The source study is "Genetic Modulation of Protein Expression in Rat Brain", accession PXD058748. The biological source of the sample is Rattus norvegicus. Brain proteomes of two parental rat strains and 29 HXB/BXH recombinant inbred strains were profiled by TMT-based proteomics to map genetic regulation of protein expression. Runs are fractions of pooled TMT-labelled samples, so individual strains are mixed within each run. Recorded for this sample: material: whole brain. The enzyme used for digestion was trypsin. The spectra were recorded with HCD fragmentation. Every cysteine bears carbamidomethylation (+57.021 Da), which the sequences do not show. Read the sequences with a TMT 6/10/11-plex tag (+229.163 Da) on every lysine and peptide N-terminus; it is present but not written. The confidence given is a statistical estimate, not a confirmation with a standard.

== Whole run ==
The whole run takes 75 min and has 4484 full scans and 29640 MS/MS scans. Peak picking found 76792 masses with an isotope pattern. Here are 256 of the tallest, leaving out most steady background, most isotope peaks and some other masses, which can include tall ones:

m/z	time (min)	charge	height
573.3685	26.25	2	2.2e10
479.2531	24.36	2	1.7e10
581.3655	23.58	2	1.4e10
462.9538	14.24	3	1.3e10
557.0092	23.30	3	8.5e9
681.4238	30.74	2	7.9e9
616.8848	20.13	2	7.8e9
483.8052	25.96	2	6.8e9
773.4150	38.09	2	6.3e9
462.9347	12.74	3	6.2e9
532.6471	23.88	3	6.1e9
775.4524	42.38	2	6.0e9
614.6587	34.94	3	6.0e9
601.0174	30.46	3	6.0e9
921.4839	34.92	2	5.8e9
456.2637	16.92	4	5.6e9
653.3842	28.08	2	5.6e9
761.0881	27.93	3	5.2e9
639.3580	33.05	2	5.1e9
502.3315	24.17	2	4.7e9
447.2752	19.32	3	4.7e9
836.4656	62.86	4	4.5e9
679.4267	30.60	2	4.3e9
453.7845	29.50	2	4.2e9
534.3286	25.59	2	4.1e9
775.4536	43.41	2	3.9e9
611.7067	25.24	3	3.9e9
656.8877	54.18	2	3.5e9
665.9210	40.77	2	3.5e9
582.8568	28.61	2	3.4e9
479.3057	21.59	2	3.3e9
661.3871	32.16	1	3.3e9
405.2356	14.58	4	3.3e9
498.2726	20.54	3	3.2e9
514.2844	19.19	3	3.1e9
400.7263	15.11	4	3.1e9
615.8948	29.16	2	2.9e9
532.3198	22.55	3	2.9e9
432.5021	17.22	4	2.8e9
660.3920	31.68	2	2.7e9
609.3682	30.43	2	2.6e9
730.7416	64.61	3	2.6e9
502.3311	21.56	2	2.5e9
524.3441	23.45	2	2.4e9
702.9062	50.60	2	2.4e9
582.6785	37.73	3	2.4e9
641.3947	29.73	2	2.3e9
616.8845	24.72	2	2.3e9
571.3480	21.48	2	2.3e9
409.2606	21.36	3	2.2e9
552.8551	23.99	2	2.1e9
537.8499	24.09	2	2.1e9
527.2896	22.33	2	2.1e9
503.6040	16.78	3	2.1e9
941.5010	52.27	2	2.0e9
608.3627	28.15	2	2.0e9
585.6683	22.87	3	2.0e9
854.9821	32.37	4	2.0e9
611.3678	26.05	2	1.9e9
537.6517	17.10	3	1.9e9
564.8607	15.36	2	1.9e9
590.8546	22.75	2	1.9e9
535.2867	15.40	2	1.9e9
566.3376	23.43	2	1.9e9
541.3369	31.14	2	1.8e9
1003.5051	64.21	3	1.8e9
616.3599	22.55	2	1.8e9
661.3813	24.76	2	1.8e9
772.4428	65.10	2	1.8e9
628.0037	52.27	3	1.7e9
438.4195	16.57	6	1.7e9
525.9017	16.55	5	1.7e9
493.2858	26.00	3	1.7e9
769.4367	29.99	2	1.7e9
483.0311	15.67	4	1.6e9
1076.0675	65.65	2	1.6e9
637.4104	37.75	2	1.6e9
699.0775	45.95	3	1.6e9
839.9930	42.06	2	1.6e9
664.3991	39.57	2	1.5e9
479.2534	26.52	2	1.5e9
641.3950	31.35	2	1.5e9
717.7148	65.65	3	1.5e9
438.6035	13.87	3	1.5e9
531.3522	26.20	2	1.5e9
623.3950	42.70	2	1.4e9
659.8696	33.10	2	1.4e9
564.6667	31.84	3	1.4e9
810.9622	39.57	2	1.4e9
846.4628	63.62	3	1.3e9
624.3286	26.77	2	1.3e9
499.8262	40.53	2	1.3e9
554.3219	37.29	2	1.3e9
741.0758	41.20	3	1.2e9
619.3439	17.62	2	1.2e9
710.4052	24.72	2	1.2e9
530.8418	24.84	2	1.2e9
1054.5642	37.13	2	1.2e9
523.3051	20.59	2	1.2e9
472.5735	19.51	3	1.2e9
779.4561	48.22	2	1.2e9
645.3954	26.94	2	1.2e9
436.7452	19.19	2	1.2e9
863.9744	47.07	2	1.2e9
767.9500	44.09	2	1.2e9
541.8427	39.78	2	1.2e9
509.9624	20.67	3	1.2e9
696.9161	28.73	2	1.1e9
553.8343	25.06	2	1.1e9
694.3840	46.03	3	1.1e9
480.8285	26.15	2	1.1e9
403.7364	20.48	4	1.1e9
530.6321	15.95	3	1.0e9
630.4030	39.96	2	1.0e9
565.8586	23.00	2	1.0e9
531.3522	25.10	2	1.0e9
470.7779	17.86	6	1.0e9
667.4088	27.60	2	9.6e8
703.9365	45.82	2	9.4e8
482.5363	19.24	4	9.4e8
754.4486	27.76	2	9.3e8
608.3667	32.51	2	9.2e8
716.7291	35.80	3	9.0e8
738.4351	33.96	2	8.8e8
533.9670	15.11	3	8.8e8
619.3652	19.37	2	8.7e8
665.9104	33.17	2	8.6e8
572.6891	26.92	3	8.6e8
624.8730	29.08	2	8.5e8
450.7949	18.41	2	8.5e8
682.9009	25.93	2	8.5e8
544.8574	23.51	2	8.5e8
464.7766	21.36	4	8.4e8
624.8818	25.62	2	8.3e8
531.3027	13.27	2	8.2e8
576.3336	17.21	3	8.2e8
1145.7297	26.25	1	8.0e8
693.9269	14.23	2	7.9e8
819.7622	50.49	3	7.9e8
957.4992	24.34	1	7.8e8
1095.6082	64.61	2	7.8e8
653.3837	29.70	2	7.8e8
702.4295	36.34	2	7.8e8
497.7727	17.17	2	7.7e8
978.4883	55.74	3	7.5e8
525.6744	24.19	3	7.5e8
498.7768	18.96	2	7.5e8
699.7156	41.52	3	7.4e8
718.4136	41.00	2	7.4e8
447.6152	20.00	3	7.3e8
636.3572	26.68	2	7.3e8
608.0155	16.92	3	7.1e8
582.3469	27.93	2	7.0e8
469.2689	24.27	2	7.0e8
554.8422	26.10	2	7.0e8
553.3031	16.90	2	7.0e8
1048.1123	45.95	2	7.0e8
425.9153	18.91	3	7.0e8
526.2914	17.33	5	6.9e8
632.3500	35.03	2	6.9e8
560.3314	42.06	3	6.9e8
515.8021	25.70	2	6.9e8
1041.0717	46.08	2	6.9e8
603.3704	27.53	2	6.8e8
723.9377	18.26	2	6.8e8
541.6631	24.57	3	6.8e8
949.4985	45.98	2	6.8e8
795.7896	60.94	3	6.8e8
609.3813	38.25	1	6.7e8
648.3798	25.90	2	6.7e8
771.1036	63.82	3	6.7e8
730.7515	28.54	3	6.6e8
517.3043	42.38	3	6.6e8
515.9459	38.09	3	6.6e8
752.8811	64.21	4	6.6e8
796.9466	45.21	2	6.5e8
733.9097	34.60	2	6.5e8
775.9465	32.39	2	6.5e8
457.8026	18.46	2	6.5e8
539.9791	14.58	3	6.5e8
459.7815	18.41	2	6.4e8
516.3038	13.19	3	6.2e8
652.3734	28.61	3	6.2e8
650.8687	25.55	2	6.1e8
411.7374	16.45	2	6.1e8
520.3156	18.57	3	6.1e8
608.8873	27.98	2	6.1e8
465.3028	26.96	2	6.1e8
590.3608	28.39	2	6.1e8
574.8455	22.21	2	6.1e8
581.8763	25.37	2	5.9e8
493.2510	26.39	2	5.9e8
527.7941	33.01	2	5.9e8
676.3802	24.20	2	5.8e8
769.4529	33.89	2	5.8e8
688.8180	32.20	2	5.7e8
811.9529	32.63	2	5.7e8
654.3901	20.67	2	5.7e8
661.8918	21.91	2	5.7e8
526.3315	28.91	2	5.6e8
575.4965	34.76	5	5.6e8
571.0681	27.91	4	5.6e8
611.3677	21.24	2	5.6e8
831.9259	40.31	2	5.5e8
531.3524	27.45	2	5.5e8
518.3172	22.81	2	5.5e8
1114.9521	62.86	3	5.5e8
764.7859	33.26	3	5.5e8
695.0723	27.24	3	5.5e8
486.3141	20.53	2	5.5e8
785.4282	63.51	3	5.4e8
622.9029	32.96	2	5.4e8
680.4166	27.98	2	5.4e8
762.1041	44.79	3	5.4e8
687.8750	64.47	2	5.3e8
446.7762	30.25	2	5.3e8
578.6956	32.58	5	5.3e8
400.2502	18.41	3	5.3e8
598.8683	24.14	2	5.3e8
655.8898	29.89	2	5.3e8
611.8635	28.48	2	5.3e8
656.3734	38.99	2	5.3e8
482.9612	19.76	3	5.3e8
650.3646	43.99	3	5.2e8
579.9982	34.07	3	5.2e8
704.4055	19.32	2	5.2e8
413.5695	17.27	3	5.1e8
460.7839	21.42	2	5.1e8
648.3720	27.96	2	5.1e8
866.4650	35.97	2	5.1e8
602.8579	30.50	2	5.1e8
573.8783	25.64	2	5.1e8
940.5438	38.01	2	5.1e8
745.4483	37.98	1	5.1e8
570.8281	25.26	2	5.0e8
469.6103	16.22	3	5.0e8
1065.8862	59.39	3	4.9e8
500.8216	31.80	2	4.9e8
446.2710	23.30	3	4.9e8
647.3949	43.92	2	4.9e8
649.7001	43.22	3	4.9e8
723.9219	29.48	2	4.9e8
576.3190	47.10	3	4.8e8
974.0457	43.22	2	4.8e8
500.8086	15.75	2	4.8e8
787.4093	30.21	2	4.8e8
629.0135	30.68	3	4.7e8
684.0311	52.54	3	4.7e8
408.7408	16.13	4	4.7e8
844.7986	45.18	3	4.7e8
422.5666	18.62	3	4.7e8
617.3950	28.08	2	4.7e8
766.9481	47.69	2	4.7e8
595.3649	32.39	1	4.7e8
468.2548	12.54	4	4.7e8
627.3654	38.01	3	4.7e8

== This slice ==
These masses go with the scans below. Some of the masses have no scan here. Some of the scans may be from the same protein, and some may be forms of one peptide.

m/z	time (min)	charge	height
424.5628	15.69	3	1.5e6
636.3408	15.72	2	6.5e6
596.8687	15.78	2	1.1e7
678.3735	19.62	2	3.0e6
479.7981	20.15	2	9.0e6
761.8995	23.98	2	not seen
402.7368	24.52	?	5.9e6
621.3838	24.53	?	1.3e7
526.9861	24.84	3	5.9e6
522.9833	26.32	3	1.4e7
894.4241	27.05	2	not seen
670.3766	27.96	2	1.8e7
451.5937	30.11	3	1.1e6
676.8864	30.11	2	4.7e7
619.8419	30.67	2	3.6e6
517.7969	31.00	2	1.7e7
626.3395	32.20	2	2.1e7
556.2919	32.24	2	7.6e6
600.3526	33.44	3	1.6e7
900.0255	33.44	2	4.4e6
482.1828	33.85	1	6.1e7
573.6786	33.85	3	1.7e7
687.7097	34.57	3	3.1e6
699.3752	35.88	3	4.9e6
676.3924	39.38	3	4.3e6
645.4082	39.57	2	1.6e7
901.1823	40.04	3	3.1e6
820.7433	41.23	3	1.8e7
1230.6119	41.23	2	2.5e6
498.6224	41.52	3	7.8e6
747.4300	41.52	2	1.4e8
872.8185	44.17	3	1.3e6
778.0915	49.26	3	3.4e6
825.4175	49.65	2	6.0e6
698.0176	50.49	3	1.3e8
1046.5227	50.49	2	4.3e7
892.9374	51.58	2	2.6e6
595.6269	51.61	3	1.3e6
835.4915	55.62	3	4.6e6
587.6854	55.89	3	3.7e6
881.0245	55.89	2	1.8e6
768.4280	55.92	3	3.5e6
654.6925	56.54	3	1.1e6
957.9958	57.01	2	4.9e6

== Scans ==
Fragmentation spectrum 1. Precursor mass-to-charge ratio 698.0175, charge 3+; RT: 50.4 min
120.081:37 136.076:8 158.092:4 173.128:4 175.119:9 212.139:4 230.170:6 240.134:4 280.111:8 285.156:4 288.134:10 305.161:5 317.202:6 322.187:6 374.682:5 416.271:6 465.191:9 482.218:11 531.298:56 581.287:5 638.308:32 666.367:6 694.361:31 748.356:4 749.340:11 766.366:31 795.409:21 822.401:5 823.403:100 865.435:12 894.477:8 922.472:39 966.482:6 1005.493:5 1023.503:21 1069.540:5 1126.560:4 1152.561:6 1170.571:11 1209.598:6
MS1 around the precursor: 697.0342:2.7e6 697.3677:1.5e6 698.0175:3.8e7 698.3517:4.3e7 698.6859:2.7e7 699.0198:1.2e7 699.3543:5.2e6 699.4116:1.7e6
Fragment matches: immonium F 120.081, immonium Y 136.076, y1-NH3 158.092, y1 175.119, cleaved tag 230.170, int. VQG 285.156, y2-NH3 305.161, b1 317.202, y2 322.187, b2 416.271, y3-NH3 465.191, y3 482.218, b3 531.298, y4 581.287, y5 638.308, a4 666.367, b4 694.361, y6-NH3 749.340, y6 766.366, a5 795.409, b5 823.403, y7 865.435, a6 894.477, b6 922.472, y8 966.482, y9-H2O 1005.493, y9 1023.503, b7 1069.540, b8 1126.560, y10-H2O 1152.561, y10 1170.571, b9-H2O 1209.598
Best candidate: SVDYEVFGTVQGVCFR
Match confidence: very strong
Protein: Acylphosphatase-2 (Acyp2, P35745)

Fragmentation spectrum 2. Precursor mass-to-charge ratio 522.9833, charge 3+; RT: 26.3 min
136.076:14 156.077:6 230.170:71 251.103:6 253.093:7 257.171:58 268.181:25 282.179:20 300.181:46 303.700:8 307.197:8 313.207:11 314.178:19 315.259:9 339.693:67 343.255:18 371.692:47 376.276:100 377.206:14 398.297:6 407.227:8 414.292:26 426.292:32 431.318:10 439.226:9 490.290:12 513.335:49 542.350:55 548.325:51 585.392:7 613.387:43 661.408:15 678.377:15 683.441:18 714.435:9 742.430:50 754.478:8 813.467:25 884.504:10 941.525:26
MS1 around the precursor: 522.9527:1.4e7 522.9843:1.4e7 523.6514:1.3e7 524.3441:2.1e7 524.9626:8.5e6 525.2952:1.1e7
Fragment matches: cleaved tag 230.170, y2²⁺ 257.171, a1 315.259, b1 343.255, y1 376.276, b2 414.292, y2 513.335, b3 542.350, a4 585.392, b4 613.387, y4 683.441, a5 714.435, b5 742.430, y5 754.478, b6 813.467, b7 884.504, b8 941.525
Best candidate: LAQAEAAGLHK
Match confidence: very strong
Protein: DNA topoisomerase 2 (Top2b, A0A8I5Y7L4)

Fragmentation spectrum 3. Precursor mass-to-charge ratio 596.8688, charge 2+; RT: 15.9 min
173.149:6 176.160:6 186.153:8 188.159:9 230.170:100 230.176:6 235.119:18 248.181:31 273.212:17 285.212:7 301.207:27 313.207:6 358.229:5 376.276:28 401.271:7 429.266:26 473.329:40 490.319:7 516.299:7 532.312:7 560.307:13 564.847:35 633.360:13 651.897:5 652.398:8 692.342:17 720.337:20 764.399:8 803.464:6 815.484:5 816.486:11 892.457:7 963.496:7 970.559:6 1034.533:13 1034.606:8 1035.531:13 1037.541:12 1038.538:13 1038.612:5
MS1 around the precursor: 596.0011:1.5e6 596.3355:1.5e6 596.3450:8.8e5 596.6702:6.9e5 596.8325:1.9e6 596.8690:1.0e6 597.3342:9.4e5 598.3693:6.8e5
Fragment matches: cleaved tag 230.170, a1 273.212, b1 301.207, y1 376.276, a3 473.329
Best candidate: AISSSAAK
Match confidence: strong
Protein: Glutamyl-tRNA(Gln) amidotransferase subunit B, mitochondrial (Gatb, A6J5Y1)

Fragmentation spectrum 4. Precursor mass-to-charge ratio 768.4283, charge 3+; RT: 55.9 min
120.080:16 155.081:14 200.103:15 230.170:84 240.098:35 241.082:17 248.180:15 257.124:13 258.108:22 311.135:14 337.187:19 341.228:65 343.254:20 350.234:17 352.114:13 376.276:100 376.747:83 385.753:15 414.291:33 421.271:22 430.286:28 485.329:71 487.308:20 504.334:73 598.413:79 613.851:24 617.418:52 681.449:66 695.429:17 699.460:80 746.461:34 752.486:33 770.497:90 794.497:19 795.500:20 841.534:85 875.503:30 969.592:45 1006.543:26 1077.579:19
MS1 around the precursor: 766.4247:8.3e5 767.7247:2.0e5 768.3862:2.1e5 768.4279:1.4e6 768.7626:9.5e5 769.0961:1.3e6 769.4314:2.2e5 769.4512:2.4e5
Fragment matches: int. AQ 200.103, cleaved tag 230.170, int. QE-H2O 240.098, int. QQ 257.124, int. QE 258.108, b1 343.254, y1 376.276, b2 414.291, b3 485.329, y2-NH3 487.308, y2 504.334, b4 598.413, y3 617.418, b5-H2O 681.449, b5 699.460, y4 746.461, b6-H2O 752.486, b6 770.497, b7 841.534, y5 875.503, b8 969.592, y6 1006.543, y7 1077.579
Best candidate: LAALTAAQQEAMEELQK
Match confidence: very strong
Protein: S-phase cyclin A-associated protein in the ER (Scaper, A0ABK0M1U7)

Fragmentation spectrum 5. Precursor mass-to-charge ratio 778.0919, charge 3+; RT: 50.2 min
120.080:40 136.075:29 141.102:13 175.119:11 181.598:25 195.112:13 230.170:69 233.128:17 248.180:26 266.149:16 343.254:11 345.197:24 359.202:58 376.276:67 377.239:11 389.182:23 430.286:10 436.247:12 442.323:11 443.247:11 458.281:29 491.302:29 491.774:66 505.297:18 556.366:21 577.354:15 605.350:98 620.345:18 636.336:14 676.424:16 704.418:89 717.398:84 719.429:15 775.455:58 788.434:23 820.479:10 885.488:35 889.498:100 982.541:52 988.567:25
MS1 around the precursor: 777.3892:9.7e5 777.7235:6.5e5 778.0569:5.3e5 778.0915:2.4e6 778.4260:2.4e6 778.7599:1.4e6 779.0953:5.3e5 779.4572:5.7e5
Fragment matches: immonium F 120.080, int. PP 195.112, cleaved tag 230.170, int. PPA 266.149, b1 345.197, y4²⁺ 359.202, y1 376.276, a2 430.286, y6²⁺ 443.247, b2 458.281, y2 491.302, y7²⁺ 491.774, a3 577.354, b3 605.350, y3 620.345, a4 676.424, b4 704.418, y4 717.398, b5 775.455, y5 788.434, y6 885.488, b6 889.498, y7 982.541, b7 988.567
Best candidate: DLFVANVQSFPPAPEDK
Match confidence: very strong
Protein: Beta-arrestin-1 (Arrb1, P29066)

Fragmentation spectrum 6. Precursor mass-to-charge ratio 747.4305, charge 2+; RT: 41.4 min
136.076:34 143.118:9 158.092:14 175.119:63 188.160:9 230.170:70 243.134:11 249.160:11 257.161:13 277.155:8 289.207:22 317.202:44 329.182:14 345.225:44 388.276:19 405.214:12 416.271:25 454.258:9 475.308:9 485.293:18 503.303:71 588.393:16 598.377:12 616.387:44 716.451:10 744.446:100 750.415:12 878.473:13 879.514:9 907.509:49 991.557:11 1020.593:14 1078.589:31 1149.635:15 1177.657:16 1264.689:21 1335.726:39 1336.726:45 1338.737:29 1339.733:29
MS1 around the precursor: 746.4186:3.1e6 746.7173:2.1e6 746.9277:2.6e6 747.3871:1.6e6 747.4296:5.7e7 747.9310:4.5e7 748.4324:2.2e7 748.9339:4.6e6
Fragment matches: immonium Y 136.076, y1-NH3 158.092, y1 175.119, cleaved tag 230.170, int. LE 243.134, int. YL-CO 249.160, y2-NH3 257.161, int. YL 277.155, a1 289.207, b1 317.202, int. SIQ 329.182, y3 345.225, a2 388.276, int. IQY 405.214, b2 416.271, a3 475.308, b3-H2O 485.293, b3 503.303, a4 588.393, b4-H2O 598.377, b4 616.387, a5 716.451, b5 744.446, y6 750.415, y7 878.473, a6 879.514, b6 907.509, y8 991.557, b7 1020.593, y9 1078.589, b8 1149.635, y10 1177.657
Best candidate: SVSIQYLEAVR
Match confidence: very strong
Protein: Aminoacylase-1A (Acy1a, Q6AYS7)

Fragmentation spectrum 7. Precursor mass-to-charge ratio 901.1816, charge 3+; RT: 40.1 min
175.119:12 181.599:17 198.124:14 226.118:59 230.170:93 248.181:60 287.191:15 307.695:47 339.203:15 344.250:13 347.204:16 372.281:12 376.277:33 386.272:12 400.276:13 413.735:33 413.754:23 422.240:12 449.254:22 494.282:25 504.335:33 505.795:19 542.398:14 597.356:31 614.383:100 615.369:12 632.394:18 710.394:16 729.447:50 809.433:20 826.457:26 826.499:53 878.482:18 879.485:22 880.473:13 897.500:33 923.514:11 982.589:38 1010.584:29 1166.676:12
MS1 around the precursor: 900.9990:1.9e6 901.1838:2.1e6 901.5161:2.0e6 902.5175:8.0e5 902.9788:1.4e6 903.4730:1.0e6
Fragment matches: int. PQ-CO 198.124, int. PQ 226.118, cleaved tag 230.170, b3²⁺ 307.695, int. PQL 339.203, y1 376.277, b1 386.272, b5²⁺ 413.735, y5²⁺ 413.754, b6²⁺ 449.254, y2 504.335, b7²⁺ 505.795, b3-NH3 597.356, b3 614.383, y3-NH3 615.369, y3 632.394, b11²⁺ 710.394, y4 729.447, b5-NH3 809.433, b5 826.457, y5 826.499, b6-H2O 879.485, b6-NH3 880.473, b6 897.500, a7 982.589, b7 1010.584
Best candidate: RLDPDAIPSPQLTELPPQQK
Match confidence: very strong
Protein: SEC24 homolog C, COPII coat complex component (Sec24c, A0A0G2K626)

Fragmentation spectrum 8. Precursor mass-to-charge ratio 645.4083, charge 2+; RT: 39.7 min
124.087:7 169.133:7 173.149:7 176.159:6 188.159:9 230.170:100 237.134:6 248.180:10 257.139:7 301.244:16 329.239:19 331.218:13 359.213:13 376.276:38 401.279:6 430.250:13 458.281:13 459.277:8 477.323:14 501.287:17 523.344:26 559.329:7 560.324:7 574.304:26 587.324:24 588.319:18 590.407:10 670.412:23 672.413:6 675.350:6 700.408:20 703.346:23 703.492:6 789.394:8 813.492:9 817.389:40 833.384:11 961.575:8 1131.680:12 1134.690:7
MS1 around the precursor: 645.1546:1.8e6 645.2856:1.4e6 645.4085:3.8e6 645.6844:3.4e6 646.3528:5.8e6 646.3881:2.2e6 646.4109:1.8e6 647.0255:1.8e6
Fragment matches: cleaved tag 230.170, a1 301.244, b1 329.239, y1 376.276, b2 458.281, y2 477.323, a3 559.329, b3 587.324, y3 590.407, a4 672.413, b4 700.408, y4 703.492, b5 813.492, y6 961.575
Best candidate: VEELLTK
Match confidence: very strong
Protein: S-phase cyclin A-associated protein in the ER (Scaper, A0ABK0M1U7)

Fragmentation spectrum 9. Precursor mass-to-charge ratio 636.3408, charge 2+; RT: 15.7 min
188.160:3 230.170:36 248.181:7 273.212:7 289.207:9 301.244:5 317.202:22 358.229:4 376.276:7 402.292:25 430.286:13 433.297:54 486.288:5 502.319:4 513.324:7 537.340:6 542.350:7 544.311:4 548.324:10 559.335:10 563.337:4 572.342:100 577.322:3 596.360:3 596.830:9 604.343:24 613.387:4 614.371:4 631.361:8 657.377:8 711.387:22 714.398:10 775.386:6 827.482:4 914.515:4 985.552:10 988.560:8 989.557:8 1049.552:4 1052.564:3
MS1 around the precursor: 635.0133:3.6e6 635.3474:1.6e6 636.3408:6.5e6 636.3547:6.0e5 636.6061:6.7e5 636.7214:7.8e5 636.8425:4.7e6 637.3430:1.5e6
Fragment matches: cleaved tag 230.170, a1 289.207, b1 317.202, y1 376.276, a2 402.292, b2 430.286, y2 433.297, b3-CH4SO 513.324, y3 548.324, b3 577.322, precursor-CH4SO²⁺ 604.343, y4-CH4SO 631.361, b5-CH4SO 775.386
Best candidate: SIM[Oxidation]M[Oxidation]DGK
Match confidence: very strong
Protein: Glucose-6-phosphate isomerase (Gpi, Q6P6V0)

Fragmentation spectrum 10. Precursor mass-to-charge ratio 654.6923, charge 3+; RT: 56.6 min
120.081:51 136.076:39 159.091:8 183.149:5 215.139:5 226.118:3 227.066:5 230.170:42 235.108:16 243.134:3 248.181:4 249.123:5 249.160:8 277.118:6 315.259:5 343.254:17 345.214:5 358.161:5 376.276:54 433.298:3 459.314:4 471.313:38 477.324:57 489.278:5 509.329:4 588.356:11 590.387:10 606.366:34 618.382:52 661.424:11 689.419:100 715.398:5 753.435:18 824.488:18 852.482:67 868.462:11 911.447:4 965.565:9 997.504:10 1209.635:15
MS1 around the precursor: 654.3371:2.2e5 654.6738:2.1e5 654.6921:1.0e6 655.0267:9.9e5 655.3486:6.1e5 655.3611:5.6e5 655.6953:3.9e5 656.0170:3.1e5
Fragment matches: immonium F 120.081, immonium Y 136.076, int. IE-CO 215.139, cleaved tag 230.170, int. AY 235.108, int. IE 243.134, int. FE-CO 249.123, int. FE 277.118, a1 315.259, b1 343.254, int. IED 358.161, y1 376.276, y2-H2O 459.314, b2 471.313, y2 477.324, y3-H2O 588.356, a3 590.387, y3 606.366, b3 618.382, a4 661.424, b4 689.419, y4 753.435, a5 824.488, b5 852.482, y5 868.462, b6 965.565, y6 997.504, b8 1209.635
Best candidate: LQFAYIEDFETK
Match confidence: very strong
Protein: Contactin-6 (Cntn6, P97528)

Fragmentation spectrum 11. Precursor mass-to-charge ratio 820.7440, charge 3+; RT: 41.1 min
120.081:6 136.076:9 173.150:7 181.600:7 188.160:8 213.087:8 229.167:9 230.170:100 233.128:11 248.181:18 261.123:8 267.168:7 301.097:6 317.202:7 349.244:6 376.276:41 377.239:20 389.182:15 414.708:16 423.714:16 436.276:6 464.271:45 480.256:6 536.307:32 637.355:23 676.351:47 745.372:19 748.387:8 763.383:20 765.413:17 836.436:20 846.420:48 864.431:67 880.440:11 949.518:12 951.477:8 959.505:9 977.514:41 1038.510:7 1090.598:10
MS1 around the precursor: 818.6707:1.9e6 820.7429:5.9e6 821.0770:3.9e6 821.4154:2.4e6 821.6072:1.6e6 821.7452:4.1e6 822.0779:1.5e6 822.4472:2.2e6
Fragment matches: immonium F 120.081, int. PD 213.087, cleaved tag 230.170, a1 349.244, y1 376.276, b1 377.239, a2 436.276, b2 464.271, y2 536.307, y3 637.355, b4 676.351, b5-H2O 745.372, y4-NH3 748.387, b5 763.383, y4 765.413, a6 836.436, b6-H2O 846.420, b6 864.431, y5 880.440, a7 949.518, y6 951.477, b7-H2O 959.505, b7 977.514, y7 1038.510, b8 1090.598
Best candidate: FSPDSTLLATCSADQTCK
Match confidence: very strong
Protein: Target of rapamycin complex subunit LST8 (Mlst8, Q9Z2K5)

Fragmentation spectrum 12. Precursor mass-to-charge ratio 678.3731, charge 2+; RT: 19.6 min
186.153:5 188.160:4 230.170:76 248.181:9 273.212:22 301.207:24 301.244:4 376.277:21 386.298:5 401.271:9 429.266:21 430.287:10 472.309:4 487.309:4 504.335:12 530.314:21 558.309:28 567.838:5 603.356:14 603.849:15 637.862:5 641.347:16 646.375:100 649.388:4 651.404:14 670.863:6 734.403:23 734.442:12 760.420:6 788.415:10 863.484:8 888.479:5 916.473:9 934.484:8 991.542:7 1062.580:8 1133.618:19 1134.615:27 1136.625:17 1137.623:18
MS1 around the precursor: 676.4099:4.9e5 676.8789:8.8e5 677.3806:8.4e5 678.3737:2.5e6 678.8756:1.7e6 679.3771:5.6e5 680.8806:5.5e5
Fragment matches: cleaved tag 230.170, a1 273.212, b1 301.207, y1 376.277, a2 401.271, b2 429.266, y2-NH3 487.309, y2 504.335, a3 530.314, b3 558.309, b4-CH4SO 641.347, precursor-CH4SO²⁺ 646.375, y3 651.404, y4-CH4SO 734.442, b5-CH4SO 788.415, y5-CH4SO 863.484, b6-CH4SO 916.473, y6-CH4SO 991.542
Best candidate: AQEM[Oxidation]FQK
Match confidence: very strong
Protein: Voltage-dependent P/Q-type calcium channel subunit alpha-1A (Cacna1a, P54282)

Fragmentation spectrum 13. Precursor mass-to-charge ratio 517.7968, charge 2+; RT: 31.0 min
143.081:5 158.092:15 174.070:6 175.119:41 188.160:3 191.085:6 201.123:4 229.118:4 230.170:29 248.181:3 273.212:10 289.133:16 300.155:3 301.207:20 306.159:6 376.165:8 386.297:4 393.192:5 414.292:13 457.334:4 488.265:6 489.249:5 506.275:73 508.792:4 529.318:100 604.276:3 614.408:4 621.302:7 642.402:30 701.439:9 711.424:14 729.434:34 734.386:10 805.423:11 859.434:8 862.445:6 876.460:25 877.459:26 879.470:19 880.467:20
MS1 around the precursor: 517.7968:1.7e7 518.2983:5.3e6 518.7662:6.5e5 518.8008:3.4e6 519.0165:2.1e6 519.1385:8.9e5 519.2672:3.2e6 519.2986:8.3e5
Fragment matches: y1-NH3 158.092, y1 175.119, int. LS 201.123, int. LD 229.118, cleaved tag 230.170, a1 273.212, y2-NH3 289.133, b1 301.207, y2 306.159, y3-NH3 376.165, a2 386.297, y3 393.192, b2 414.292, y4-H2O 488.265, y4-NH3 489.249, y4 506.275, precursor-H2O²⁺ 508.792, b3 529.318, y5-NH3 604.276, a4 614.408, y5 621.302, b4 642.402, a5 701.439, b5-H2O 711.424, b5 729.434, y6 734.386
Best candidate: ALDLSMR
Match confidence: very strong
Protein: Cytochrome b-c1 complex subunit 7 (Uqcrb, K3W4V0)

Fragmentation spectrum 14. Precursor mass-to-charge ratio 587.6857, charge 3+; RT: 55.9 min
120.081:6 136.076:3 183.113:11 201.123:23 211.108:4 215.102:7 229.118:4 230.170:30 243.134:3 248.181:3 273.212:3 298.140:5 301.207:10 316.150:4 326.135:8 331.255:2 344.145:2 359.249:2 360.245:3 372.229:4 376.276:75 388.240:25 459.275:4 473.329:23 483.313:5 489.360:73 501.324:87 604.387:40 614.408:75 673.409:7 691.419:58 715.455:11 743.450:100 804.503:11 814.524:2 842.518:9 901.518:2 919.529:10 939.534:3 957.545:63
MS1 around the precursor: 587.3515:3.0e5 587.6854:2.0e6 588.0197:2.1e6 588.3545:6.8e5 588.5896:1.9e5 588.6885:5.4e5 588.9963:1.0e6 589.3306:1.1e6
Fragment matches: int. SL-H2O 183.113, int. SL 201.123, int. EV-H2O 211.108, int. VD 215.102, int. EV 229.118, cleaved tag 230.170, int. IE 243.134, a1 273.212, int. DLS-H2O 298.140, b1 301.207, int. DLS 316.150, int. EVD-H2O 326.135, int. EVD 344.145, y1-NH3 359.249, a2 360.245, y1 376.276, b2 388.240, a3 473.329, b3-H2O 483.313, y2 489.360, b3 501.324, y3 604.387, b4 614.408, y4-H2O 673.409, y4 691.419, a5 715.455, b5 743.450, y5 804.503, a6 814.524, b6 842.518, y6-H2O 901.518, y6 919.529, b7-H2O 939.534, b7 957.545
Best candidate: ASLIEVDLSDLK
Match confidence: very strong
Protein: Calmodulin-regulated spectrin-associated protein 1 (Camsap1, D3Z8E6)

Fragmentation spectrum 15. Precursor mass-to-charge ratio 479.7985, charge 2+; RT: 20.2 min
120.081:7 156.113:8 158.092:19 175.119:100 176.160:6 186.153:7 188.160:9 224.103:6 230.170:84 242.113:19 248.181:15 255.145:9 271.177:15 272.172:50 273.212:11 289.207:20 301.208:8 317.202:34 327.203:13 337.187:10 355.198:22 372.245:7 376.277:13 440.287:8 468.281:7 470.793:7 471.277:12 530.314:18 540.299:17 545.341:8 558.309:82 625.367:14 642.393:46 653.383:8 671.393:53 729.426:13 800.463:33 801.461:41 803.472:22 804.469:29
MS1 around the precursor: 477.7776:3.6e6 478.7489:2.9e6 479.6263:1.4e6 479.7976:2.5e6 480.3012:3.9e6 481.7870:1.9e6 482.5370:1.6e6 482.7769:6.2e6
Fragment matches: y1-NH3 158.092, y1 175.119, int. PGS-H2O 224.103, cleaved tag 230.170, int. PGS 242.113, y2-NH3 271.177, a1 289.207, b1 317.202, int. PGSL 355.198, int. PGSLI 468.281, precursor-H2O²⁺ 470.793, b3 471.277, a4 530.314, b4-H2O 540.299, y5 545.341, b4 558.309, y6-NH3 625.367, y6 642.393, b5-H2O 653.383, b5 671.393
Best candidate: SPGSLIR
Match confidence: very strong
Protein: Polypeptide N-acetylgalactosaminyltransferase (Galnt2, D3ZFD2)

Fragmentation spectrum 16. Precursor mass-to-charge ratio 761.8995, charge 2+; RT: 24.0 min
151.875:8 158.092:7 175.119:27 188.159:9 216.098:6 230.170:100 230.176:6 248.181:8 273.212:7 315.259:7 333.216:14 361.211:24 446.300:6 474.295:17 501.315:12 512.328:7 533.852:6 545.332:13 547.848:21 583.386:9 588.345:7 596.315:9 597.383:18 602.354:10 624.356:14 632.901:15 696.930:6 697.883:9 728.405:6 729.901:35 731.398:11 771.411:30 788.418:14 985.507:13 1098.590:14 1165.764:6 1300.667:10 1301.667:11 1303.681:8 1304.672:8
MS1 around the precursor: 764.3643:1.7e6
Fragment matches: y1-NH3 158.092, y1 175.119, cleaved tag 230.170, a1 333.216, b1 361.211, a2 446.300, b2 474.295, y4 501.315, b3 545.332, y5 588.345, b4 602.354, y7-CH4SO 728.405, precursor-CH4SO²⁺ 729.901, b5 731.398, b6 788.418, y10-CH4SO 985.507, y11-CH4SO 1098.590
Best candidate: MLAGEGM[Oxidation]SQVVR
Match confidence: very strong
Protein: Adhesion G protein-coupled receptor B2 (Adgrb2, D3ZN99)

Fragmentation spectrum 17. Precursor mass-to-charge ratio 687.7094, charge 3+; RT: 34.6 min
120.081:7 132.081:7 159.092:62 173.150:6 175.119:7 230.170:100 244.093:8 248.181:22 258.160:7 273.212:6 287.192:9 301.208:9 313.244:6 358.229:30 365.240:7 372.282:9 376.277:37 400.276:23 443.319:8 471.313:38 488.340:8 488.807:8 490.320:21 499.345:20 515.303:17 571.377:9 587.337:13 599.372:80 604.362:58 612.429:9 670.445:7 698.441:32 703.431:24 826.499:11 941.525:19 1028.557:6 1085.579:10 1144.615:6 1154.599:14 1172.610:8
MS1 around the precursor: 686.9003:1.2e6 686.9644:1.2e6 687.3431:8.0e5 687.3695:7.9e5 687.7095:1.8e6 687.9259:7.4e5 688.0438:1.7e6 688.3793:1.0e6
Fragment matches: immonium W 159.092, cleaved tag 230.170, int. QD 244.093, b1 358.229, y1 376.277, a2 443.319, b2 471.313, y2 490.320, a3 571.377, y3-NH3 587.337, b3 599.372, y3 604.362, a4 670.445, b4 698.441, y4 703.431, b5 826.499, b6 941.525, b7 1028.557, b8 1085.579, a9 1144.615, b9-H2O 1154.599, b9 1172.610
Best candidate: QLQVQDSGSWVNNK
Match confidence: very strong
Protein: S-phase cyclin A-associated protein in the ER (Scaper, A0ABK0M1U7)

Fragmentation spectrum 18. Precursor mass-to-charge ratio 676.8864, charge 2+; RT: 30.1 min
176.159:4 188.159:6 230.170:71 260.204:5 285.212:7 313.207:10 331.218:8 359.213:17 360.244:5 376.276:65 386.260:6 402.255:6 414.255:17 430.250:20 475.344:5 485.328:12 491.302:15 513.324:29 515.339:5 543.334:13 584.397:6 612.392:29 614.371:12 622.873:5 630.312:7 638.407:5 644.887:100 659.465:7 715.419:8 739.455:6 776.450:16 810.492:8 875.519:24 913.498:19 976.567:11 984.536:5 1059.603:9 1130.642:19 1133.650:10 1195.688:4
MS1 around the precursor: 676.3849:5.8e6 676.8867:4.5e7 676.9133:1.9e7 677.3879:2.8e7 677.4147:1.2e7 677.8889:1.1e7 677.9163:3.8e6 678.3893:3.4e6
Fragment matches: cleaved tag 230.170, y1 376.276, b2-CH4SO 414.255, y2 491.302, b3-CH4SO 513.324, b4-CH4SO 612.392, precursor-CH4SO²⁺ 644.887, y4 776.450, y5 875.519, b6-CH4SO 913.498, y6 976.567
Best candidate: M[Oxidation]TVVWDK
Match confidence: very strong
Protein: Dihydropyrimidinase-related protein 1 (Crmp1, Q62950)
Likely co-fragmented peptide: EAIATYVK (2+, m/z 676.91): b2 430.250, y2 475.344, b3 543.334, b4 614.371, y3 638.407, b5 715.419, y4 739.455, y5 810.492

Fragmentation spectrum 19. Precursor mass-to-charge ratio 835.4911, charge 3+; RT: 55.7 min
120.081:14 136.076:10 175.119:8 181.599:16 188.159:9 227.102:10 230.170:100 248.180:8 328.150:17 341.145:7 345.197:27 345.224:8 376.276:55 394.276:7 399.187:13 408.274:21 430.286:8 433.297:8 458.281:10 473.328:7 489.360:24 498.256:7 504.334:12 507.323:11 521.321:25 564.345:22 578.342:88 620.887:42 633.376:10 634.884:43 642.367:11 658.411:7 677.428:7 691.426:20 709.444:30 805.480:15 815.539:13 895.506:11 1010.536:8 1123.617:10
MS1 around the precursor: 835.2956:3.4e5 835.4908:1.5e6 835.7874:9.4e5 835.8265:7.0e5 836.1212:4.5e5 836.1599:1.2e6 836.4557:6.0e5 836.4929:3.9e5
Fragment matches: immonium Y 136.076, int. PE 227.102, cleaved tag 230.170, int. PEN 341.145, b1 345.197, y1 376.276, b3²⁺ 408.274, a2 430.286, b2 458.281, y2 489.360, b5²⁺ 521.321, b6²⁺ 578.342, b7²⁺ 634.884, b8²⁺ 691.426, y4 709.444, b10²⁺ 805.480, b3 815.539, y6 895.506, y7 1010.536, y8 1123.617
Best candidate: DLKPENLILDADGYLK
Match confidence: very strong
Protein: cGMP-dependent protein kinase 2 (Prkg2, Q64595)

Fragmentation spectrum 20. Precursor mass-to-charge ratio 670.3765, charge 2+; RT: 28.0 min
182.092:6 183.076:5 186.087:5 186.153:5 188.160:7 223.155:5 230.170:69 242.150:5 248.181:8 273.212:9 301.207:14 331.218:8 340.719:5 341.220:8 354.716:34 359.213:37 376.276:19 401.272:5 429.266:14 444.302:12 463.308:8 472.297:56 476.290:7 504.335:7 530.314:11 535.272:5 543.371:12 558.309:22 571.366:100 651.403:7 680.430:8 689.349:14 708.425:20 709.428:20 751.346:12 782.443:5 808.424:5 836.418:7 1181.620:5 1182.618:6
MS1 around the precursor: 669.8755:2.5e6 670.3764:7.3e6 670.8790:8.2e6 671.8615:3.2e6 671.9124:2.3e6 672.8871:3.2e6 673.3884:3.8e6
Compared with scan 12, this peptide measures about 15.99 Da lighter. Shared peaks include scan 12's b1, b2, b3, y1, y2 and y3.
Fragment matches: cleaved tag 230.170, a1 273.212, b1 301.207, y1 376.276, a2 401.272, b2 429.266, y2 504.335, a3 530.314, b3 558.309, y3 651.403, b4 689.349, y4 782.443, a5 808.424, b5 836.418
Best candidate: AQEMFQK
Match confidence: very strong
Protein: Voltage-dependent P/Q-type calcium channel subunit alpha-1A (Cacna1a, P54282)

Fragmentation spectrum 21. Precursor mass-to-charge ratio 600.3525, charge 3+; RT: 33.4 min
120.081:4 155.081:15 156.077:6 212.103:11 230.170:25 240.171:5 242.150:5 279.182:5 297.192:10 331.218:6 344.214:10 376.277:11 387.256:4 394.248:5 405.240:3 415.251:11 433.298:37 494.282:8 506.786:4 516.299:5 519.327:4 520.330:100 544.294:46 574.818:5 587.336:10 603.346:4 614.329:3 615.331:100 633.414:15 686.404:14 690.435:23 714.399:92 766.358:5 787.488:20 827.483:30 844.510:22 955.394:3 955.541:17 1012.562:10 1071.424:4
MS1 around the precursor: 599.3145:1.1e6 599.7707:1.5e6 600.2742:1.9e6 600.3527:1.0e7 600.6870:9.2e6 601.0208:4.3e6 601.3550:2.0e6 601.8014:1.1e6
Fragment matches: int. GP 155.081, int. GPG 212.103, cleaved tag 230.170, int. LQ 242.150, b1 344.214, y1 376.277, a2 387.256, y6²⁺ 394.248, b2 415.251, y2 433.298, a3 516.299, y3 520.330, b3 544.294, a4 587.336, b4 615.331, y4 633.414, a5 686.404, y5 690.435, b5 714.399, y6 787.488, b6 827.483, y7 844.510, b7 955.541, b8 1012.562
Best candidate: NAEAVLQGPGISGK
Match confidence: very strong
Protein: Protein flightless-1 homolog (Flii, Q5RKI5)

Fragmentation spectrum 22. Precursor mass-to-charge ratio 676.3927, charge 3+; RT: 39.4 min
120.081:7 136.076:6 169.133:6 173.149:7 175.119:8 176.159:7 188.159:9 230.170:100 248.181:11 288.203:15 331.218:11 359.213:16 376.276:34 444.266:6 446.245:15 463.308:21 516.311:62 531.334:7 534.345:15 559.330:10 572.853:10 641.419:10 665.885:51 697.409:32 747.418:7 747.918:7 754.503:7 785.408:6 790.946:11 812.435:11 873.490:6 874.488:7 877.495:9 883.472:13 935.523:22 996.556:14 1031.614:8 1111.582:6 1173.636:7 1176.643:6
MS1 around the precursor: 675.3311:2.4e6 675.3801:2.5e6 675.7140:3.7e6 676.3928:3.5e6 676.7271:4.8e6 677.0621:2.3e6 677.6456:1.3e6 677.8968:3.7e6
Fragment matches: immonium Y 136.076, cleaved tag 230.170, a1 331.218, b1 359.213, y1 376.276, b2 446.245, y2 463.308, b5²⁺ 516.311, a3 531.334, y3 534.345, b3 559.330, b6²⁺ 572.853, b8²⁺ 665.885, y4 697.409, b9²⁺ 747.418, b9²⁺ M+1 747.918, y5 812.435, y6 883.472, y7 996.556, b5 1031.614, y8 1111.582
Best candidate: ESIKDLADYASK
Match confidence: very strong
Protein: Ubiquitin conjugation factor E4 A (Ube4a, Q6P7A2)

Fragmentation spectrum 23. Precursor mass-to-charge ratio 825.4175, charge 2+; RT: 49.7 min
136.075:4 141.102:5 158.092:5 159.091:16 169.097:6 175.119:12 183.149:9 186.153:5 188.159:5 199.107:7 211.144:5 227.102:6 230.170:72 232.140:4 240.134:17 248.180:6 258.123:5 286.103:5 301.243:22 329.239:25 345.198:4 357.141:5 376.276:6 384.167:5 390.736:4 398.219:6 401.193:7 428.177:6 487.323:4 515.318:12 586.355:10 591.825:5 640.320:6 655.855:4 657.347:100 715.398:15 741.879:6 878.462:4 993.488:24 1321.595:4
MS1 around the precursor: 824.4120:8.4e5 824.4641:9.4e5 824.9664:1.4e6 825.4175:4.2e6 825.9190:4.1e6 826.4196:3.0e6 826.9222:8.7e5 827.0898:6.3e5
Fragment matches: immonium Y 136.075, int. PA-CO 141.102, y1-NH3 158.092, immonium W 159.091, int. PA 169.097, y1 175.119, cleaved tag 230.170, y2 232.140, int. PAA 240.134, int. WA 258.123, a1 301.243, b1 329.239, y3-NH3 401.193, a2 487.323, b2 515.318, b3 586.355, y6-NH3 640.320, y6 657.347, b4 715.398, b5 878.462, b6 993.488, y11 1321.595
Best candidate: VWAEYDPAAWGR
Match confidence: very strong
Protein: a variant or close relative of Voltage-dependent P/Q-type calcium channel subunit alpha-1A (Cacna1a, P54282)

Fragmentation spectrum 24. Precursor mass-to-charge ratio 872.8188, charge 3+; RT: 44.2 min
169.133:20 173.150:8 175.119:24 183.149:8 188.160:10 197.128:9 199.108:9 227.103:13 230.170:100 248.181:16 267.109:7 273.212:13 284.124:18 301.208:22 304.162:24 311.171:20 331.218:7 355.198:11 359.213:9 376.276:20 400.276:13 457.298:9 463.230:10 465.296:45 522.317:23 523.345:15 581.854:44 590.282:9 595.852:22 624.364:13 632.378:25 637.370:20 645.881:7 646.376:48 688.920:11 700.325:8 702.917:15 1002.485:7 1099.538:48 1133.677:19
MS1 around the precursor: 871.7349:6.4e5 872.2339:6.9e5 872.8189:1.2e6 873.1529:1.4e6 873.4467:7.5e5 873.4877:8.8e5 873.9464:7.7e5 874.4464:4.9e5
Fragment matches: y1 175.119, int. PE-CO 199.108, int. PE 227.103, cleaved tag 230.170, a1 273.212, int. PEG 284.124, b1 301.208, y2 304.162, b2 400.276, b3 457.298, b5²⁺ 465.296, b6²⁺ 522.317, b7²⁺ 595.852, b8-H2O²⁺ 637.370, b8²⁺ 646.376, y6-NH3 700.325, b9²⁺ 702.917, y9 1002.485, y10 1099.538
Best candidate: AVGKDNFTLIPEGVNGIEER
Match confidence: very strong
Protein: Dihydropyrimidinase-related protein 1 (Crmp1, Q62950)

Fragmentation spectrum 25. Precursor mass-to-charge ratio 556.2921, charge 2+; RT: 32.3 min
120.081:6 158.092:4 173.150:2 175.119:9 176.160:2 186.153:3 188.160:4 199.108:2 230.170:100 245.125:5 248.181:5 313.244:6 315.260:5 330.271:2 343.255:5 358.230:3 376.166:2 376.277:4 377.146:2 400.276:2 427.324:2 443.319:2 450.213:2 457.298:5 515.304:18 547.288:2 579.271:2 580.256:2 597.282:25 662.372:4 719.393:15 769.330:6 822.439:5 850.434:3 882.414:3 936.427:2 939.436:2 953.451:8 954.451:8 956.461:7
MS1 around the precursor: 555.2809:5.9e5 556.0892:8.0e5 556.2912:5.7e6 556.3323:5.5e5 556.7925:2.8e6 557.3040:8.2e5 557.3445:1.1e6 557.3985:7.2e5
Fragment matches: immonium F 120.081, y1-NH3 158.092, y1 175.119, cleaved tag 230.170, y2-NH3 245.125, a1 315.260, b1 343.255, y3-NH3 376.166, int. GDFG 377.146, b2 400.276, y4 450.213, b3 515.304, precursor-H2O²⁺ 547.288, y5-H2O 579.271, y5-NH3 580.256, y5 597.282, b4 662.372, b5 719.393, y7 769.330, a6 822.439, b6 850.434
Best candidate: IGDFGMSR
Match confidence: very strong
Protein: NT-3 growth factor receptor (Ntrk3, Q03351) (or a close relative)

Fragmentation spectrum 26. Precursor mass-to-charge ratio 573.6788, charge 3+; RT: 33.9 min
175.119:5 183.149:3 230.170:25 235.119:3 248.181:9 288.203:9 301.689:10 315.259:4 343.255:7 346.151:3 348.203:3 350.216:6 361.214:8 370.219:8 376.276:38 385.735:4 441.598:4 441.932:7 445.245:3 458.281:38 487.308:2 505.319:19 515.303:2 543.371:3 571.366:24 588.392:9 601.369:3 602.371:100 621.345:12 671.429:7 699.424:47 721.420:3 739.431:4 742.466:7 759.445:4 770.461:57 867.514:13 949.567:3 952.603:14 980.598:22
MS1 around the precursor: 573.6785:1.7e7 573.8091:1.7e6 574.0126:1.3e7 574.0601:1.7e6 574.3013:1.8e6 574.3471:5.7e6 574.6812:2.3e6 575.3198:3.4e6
Fragment matches: cleaved tag 230.170, int. HP 235.119, y3²⁺ 301.689, a1 315.259, b1 343.255, int. PLH 348.203, y4-H2O²⁺ 361.214, y4²⁺ 370.219, y1 376.276, b2 458.281, y2-H2O 487.308, y2 505.319, a3 543.371, b3 571.366, y3 602.371, a4 671.429, b4 699.424, y4-H2O 721.420, y4 739.431, a5 742.466, b5 770.461, b6 867.514, y6 949.567, a7 952.603, b7 980.598
Best candidate: LDIQAPLHPEK
Match confidence: very strong
Protein: Mitochondrial disaggregase (Clpb, Q9WTT2)

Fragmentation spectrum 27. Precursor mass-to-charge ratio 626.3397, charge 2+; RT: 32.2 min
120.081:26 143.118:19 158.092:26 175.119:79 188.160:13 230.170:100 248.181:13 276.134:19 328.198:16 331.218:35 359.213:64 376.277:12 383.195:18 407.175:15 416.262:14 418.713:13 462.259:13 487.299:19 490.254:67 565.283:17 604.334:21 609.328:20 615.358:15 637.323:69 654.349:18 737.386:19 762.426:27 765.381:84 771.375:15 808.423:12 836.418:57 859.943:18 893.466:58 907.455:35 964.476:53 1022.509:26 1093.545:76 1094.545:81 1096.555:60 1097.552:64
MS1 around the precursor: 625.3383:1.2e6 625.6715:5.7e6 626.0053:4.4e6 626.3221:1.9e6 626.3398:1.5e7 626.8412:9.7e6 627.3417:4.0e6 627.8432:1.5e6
Fragment matches: immonium F 120.081, y1-NH3 158.092, y1 175.119, cleaved tag 230.170, int. FQ 276.134, y3-NH3 328.198, a1 331.218, b1 359.213, int. MFQ 407.175, y4 416.262, a2 462.259, y5 487.299, b2 490.254, a3 609.328, y6 615.358, b3 637.323, a4 737.386, y7 762.426, b4 765.381, a5 808.423, b5 836.418, y8 893.466, b6 907.455, b7 964.476
Best candidate: EMFQAAGIR
Match confidence: very strong
Protein: CCA tRNA nucleotidyltransferase 1, mitochondrial (Trnt1, Q4VBH2)

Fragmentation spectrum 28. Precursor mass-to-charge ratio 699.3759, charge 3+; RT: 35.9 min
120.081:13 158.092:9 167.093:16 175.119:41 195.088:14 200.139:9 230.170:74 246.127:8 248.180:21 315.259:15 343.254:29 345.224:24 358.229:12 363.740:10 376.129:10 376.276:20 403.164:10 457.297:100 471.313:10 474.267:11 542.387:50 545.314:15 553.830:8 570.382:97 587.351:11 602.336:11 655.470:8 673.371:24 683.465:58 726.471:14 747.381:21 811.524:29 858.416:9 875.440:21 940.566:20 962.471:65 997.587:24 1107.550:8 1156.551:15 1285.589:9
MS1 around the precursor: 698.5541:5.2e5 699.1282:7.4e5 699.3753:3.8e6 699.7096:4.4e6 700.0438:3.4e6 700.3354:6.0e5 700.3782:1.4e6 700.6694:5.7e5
Fragment matches: y1-NH3 158.092, int. GH-CO 167.093, y1 175.119, int. GH 195.088, cleaved tag 230.170, a1 315.259, b1 343.254, y3 345.224, int. SQC 376.129, int. CLE 403.164, b2 457.297, y4 474.267, a3 542.387, b3 570.382, y5 587.351, b9-H2O²⁺ 602.336, a4 655.470, b4 683.465, y6 747.381, b5 811.524, y7-NH3 858.416, y7 875.440, b6 940.566, y8 962.471, b7 997.587, y10 1156.551, y11 1285.589
Best candidate: LNILQEGHSQCLEAVR
Match confidence: very strong
Protein: Ankyrin repeat domain-containing protein 54 (Ankrd54, Q566C8)

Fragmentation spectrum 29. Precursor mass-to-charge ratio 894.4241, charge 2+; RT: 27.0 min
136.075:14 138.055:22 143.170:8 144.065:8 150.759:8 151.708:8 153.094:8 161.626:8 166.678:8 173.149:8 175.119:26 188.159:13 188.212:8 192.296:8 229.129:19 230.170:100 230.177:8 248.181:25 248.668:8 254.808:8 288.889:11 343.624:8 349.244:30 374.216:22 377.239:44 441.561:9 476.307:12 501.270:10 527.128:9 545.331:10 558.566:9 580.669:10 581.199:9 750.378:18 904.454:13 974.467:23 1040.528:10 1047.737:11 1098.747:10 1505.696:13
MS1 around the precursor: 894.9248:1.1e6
Fragment matches: immonium Y 136.075, y1 175.119, y2-NH3 229.129, cleaved tag 230.170, a1 349.244, y4 374.216, b1 377.239, b2 476.307, b4 750.378, b6 904.454, y10-CH4SO 974.467
Best candidate: FVCNPGYM[Oxidation]AEGAAR
Match confidence: strong
Protein: CUB and Sushi multiple domains 2 (Csmd2, A0ABK0LJ80)

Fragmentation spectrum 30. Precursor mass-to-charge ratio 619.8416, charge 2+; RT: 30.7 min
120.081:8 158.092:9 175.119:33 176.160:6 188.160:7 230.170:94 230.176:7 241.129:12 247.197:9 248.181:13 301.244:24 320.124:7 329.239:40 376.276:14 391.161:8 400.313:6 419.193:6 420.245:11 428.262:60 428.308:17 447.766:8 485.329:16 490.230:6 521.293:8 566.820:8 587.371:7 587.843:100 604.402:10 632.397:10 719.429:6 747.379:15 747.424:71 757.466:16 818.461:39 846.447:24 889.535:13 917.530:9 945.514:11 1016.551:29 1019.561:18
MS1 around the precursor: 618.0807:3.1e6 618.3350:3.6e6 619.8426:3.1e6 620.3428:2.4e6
Fragment matches: immonium F 120.081, y1-NH3 158.092, y1 175.119, cleaved tag 230.170, a1 301.244, int. GFD 320.124, b1 329.239, int. GFDA 391.161, a2 400.313, int. VGFD 419.193, y4-CH4SO 428.262, b2 428.308, b3 485.329, precursor-CH4SO²⁺ 587.843, a4 604.402, b4 632.397, a5 719.429, y7-CH4SO 747.379, b5 747.424, b6 818.461, y8-CH4SO 846.447, a7 889.535, b7 917.530
Best candidate: VVGFDAVM[Oxidation]R
Match confidence: very strong
Protein: SEC24 homolog C, COPII coat complex component (Sec24c, A0A0G2K626)

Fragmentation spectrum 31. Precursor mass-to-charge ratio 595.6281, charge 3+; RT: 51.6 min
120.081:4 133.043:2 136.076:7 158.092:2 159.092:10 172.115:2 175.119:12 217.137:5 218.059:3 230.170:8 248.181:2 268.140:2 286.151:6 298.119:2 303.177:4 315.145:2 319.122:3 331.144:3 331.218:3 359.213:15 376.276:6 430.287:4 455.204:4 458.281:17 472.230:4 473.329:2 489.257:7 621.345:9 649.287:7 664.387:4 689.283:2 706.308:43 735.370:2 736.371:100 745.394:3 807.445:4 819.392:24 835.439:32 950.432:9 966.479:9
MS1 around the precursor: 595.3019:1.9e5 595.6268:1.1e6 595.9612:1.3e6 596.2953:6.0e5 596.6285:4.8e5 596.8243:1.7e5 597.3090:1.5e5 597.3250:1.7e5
Fragment matches: immonium C(cam) 133.043, immonium Y 136.076, y1-NH3 158.092, immonium W 159.092, y1 175.119, int. GC 218.059, cleaved tag 230.170, y2-NH3 286.151, y2 303.177, int. WQ 315.145, int. LGC 331.144, a1 331.218, b1 359.213, a2 430.287, b2 458.281, y3-NH3 472.230, y3 489.257, b3 621.345, y4 649.287, y5-NH3 689.283, y5 706.308, b4 736.371, a5 807.445, y6 819.392, b5 835.439, y7 950.432, b6 966.479
Best candidate: EVYDVMLGCWQR
Match confidence: very strong
Protein: NT-3 growth factor receptor (Ntrk3, Q03351)

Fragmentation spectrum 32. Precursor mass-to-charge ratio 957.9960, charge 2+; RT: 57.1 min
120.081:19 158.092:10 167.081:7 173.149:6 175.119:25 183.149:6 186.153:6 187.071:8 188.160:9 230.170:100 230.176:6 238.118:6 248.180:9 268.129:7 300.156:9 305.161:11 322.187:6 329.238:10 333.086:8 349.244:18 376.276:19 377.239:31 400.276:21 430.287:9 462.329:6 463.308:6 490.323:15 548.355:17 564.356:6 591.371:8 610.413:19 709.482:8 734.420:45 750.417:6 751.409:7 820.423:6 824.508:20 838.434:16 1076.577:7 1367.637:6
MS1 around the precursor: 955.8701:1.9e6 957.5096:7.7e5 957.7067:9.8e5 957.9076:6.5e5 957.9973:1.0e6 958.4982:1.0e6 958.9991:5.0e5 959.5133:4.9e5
Fragment matches: immonium F 120.081, y1-NH3 158.092, y1 175.119, int. GE 187.071, cleaved tag 230.170, int. GEL 300.156, y2-NH3 305.161, y2 322.187, a1 349.244, b1 377.239, a2 462.329, b2 490.323, y4 548.355, b3 591.371, y6 734.420, b5-H2O 820.423, b5 838.434, b10 1367.637
Best candidate: FLTCSVEDGELIFR
Match confidence: very strong
Protein: Phytanoyl-CoA hydroxylase-interacting protein (Phyhip, Q568Z9)

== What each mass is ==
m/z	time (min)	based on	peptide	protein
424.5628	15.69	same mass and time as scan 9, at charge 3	SIM[Oxidation]M[Oxidation]DGK	Gpi
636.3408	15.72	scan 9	SIM[Oxidation]M[Oxidation]DGK	Gpi
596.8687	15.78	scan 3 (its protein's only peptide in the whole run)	AISSSAAK	Gatb (rests on one peptide)
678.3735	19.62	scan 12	AQEM[Oxidation]FQK	Cacna1a
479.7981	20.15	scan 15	SPGSLIR	Galnt2
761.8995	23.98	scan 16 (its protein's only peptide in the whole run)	MLAGEGM[Oxidation]SQVVR	Adgrb2 (rests on one peptide)
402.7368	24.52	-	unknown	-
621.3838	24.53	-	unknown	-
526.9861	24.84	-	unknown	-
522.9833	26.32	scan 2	LAQAEAAGLHK	Top2b
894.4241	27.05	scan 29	FVCNPGYM[Oxidation]AEGAAR	Csmd2
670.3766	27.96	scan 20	AQEMFQK	Cacna1a
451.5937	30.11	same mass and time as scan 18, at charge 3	M[Oxidation]TVVWDK	Crmp1
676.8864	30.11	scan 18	M[Oxidation]TVVWDK	Crmp1
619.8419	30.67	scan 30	VVGFDAVM[Oxidation]R	Sec24c
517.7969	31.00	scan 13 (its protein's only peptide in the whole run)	ALDLSMR	Uqcrb (rests on one peptide)
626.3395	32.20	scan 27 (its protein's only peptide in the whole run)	EMFQAAGIR	Trnt1 (rests on one peptide)
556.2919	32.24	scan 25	IGDFGMSR	Ntrk3 (or a close relative)
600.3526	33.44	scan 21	NAEAVLQGPGISGK	Flii
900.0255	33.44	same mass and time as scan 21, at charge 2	NAEAVLQGPGISGK	Flii
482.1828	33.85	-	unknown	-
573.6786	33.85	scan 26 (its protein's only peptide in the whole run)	LDIQAPLHPEK	Clpb (rests on one peptide)
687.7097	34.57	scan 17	QLQVQDSGSWVNNK	Scaper
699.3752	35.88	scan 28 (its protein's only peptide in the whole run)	LNILQEGHSQCLEAVR	Ankrd54 (rests on one peptide)
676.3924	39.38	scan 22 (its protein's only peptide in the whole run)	ESIKDLADYASK	Ube4a (rests on one peptide)
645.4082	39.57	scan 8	VEELLTK	Scaper
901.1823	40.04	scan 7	RLDPDAIPSPQLTELPPQQK	Sec24c
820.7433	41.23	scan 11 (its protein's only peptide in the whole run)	FSPDSTLLATCSADQTCK	Mlst8 (rests on one peptide)
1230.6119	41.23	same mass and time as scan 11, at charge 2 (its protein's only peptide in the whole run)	FSPDSTLLATCSADQTCK	Mlst8 (rests on one peptide)
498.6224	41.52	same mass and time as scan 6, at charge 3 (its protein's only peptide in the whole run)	SVSIQYLEAVR	Acy1a (rests on one peptide)
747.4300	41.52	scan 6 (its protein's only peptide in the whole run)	SVSIQYLEAVR	Acy1a (rests on one peptide)
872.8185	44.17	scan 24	AVGKDNFTLIPEGVNGIEER	Crmp1
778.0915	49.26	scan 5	DLFVANVQSFPPAPEDK	Arrb1
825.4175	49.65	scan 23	VWAEYDPAAWGR	a variant or close relative of Cacna1a
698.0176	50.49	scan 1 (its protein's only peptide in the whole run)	SVDYEVFGTVQGVCFR	Acyp2 (rests on one peptide)
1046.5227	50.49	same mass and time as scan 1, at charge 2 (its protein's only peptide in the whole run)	SVDYEVFGTVQGVCFR	Acyp2 (rests on one peptide)
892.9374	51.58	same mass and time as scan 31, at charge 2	EVYDVMLGCWQR	Ntrk3
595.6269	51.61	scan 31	EVYDVMLGCWQR	Ntrk3
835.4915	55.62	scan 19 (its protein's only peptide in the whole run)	DLKPENLILDADGYLK	Prkg2 (rests on one peptide)
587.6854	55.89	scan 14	ASLIEVDLSDLK	Camsap1
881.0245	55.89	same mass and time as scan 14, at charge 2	ASLIEVDLSDLK	Camsap1
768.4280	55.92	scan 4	LAALTAAQQEAMEELQK	Scaper
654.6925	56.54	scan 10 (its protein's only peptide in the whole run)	LQFAYIEDFETK	Cntn6 (rests on one peptide)
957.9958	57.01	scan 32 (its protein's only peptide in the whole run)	FLTCSVEDGELIFR	Phyhip (rests on one peptide)

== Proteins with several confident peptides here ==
- Scans 4, 8 and 17: 3 peptides of S-phase cyclin A-associated protein in the ER (Scaper, A0ABK0M1U7). These scans cover residues 681-687, 721-737 and 908-921 of its 1392 residues.
- Scans 7 and 30: 2 peptides of SEC24 homolog C, COPII coat complex component (Sec24c, A0A0G2K626). These scans cover residues 321-340 and 770-778 of its 1118 residues.
- Scans 12, 20 and 23: 2 peptides of Voltage-dependent P/Q-type calcium channel subunit alpha-1A (Cacna1a, P54282) or of its close relatives.
- Scans 18 and 24: 2 peptides of Dihydropyrimidinase-related protein 1 (Crmp1, Q62950). These scans cover residues 342-368 of its 572 residues.
- Scans 25 and 31: 2 peptides of NT-3 growth factor receptor (Ntrk3, Q03351). These scans cover residues 695-702 and 823-834 of its 864 residues. 1 of the peptides could also come from a close relative.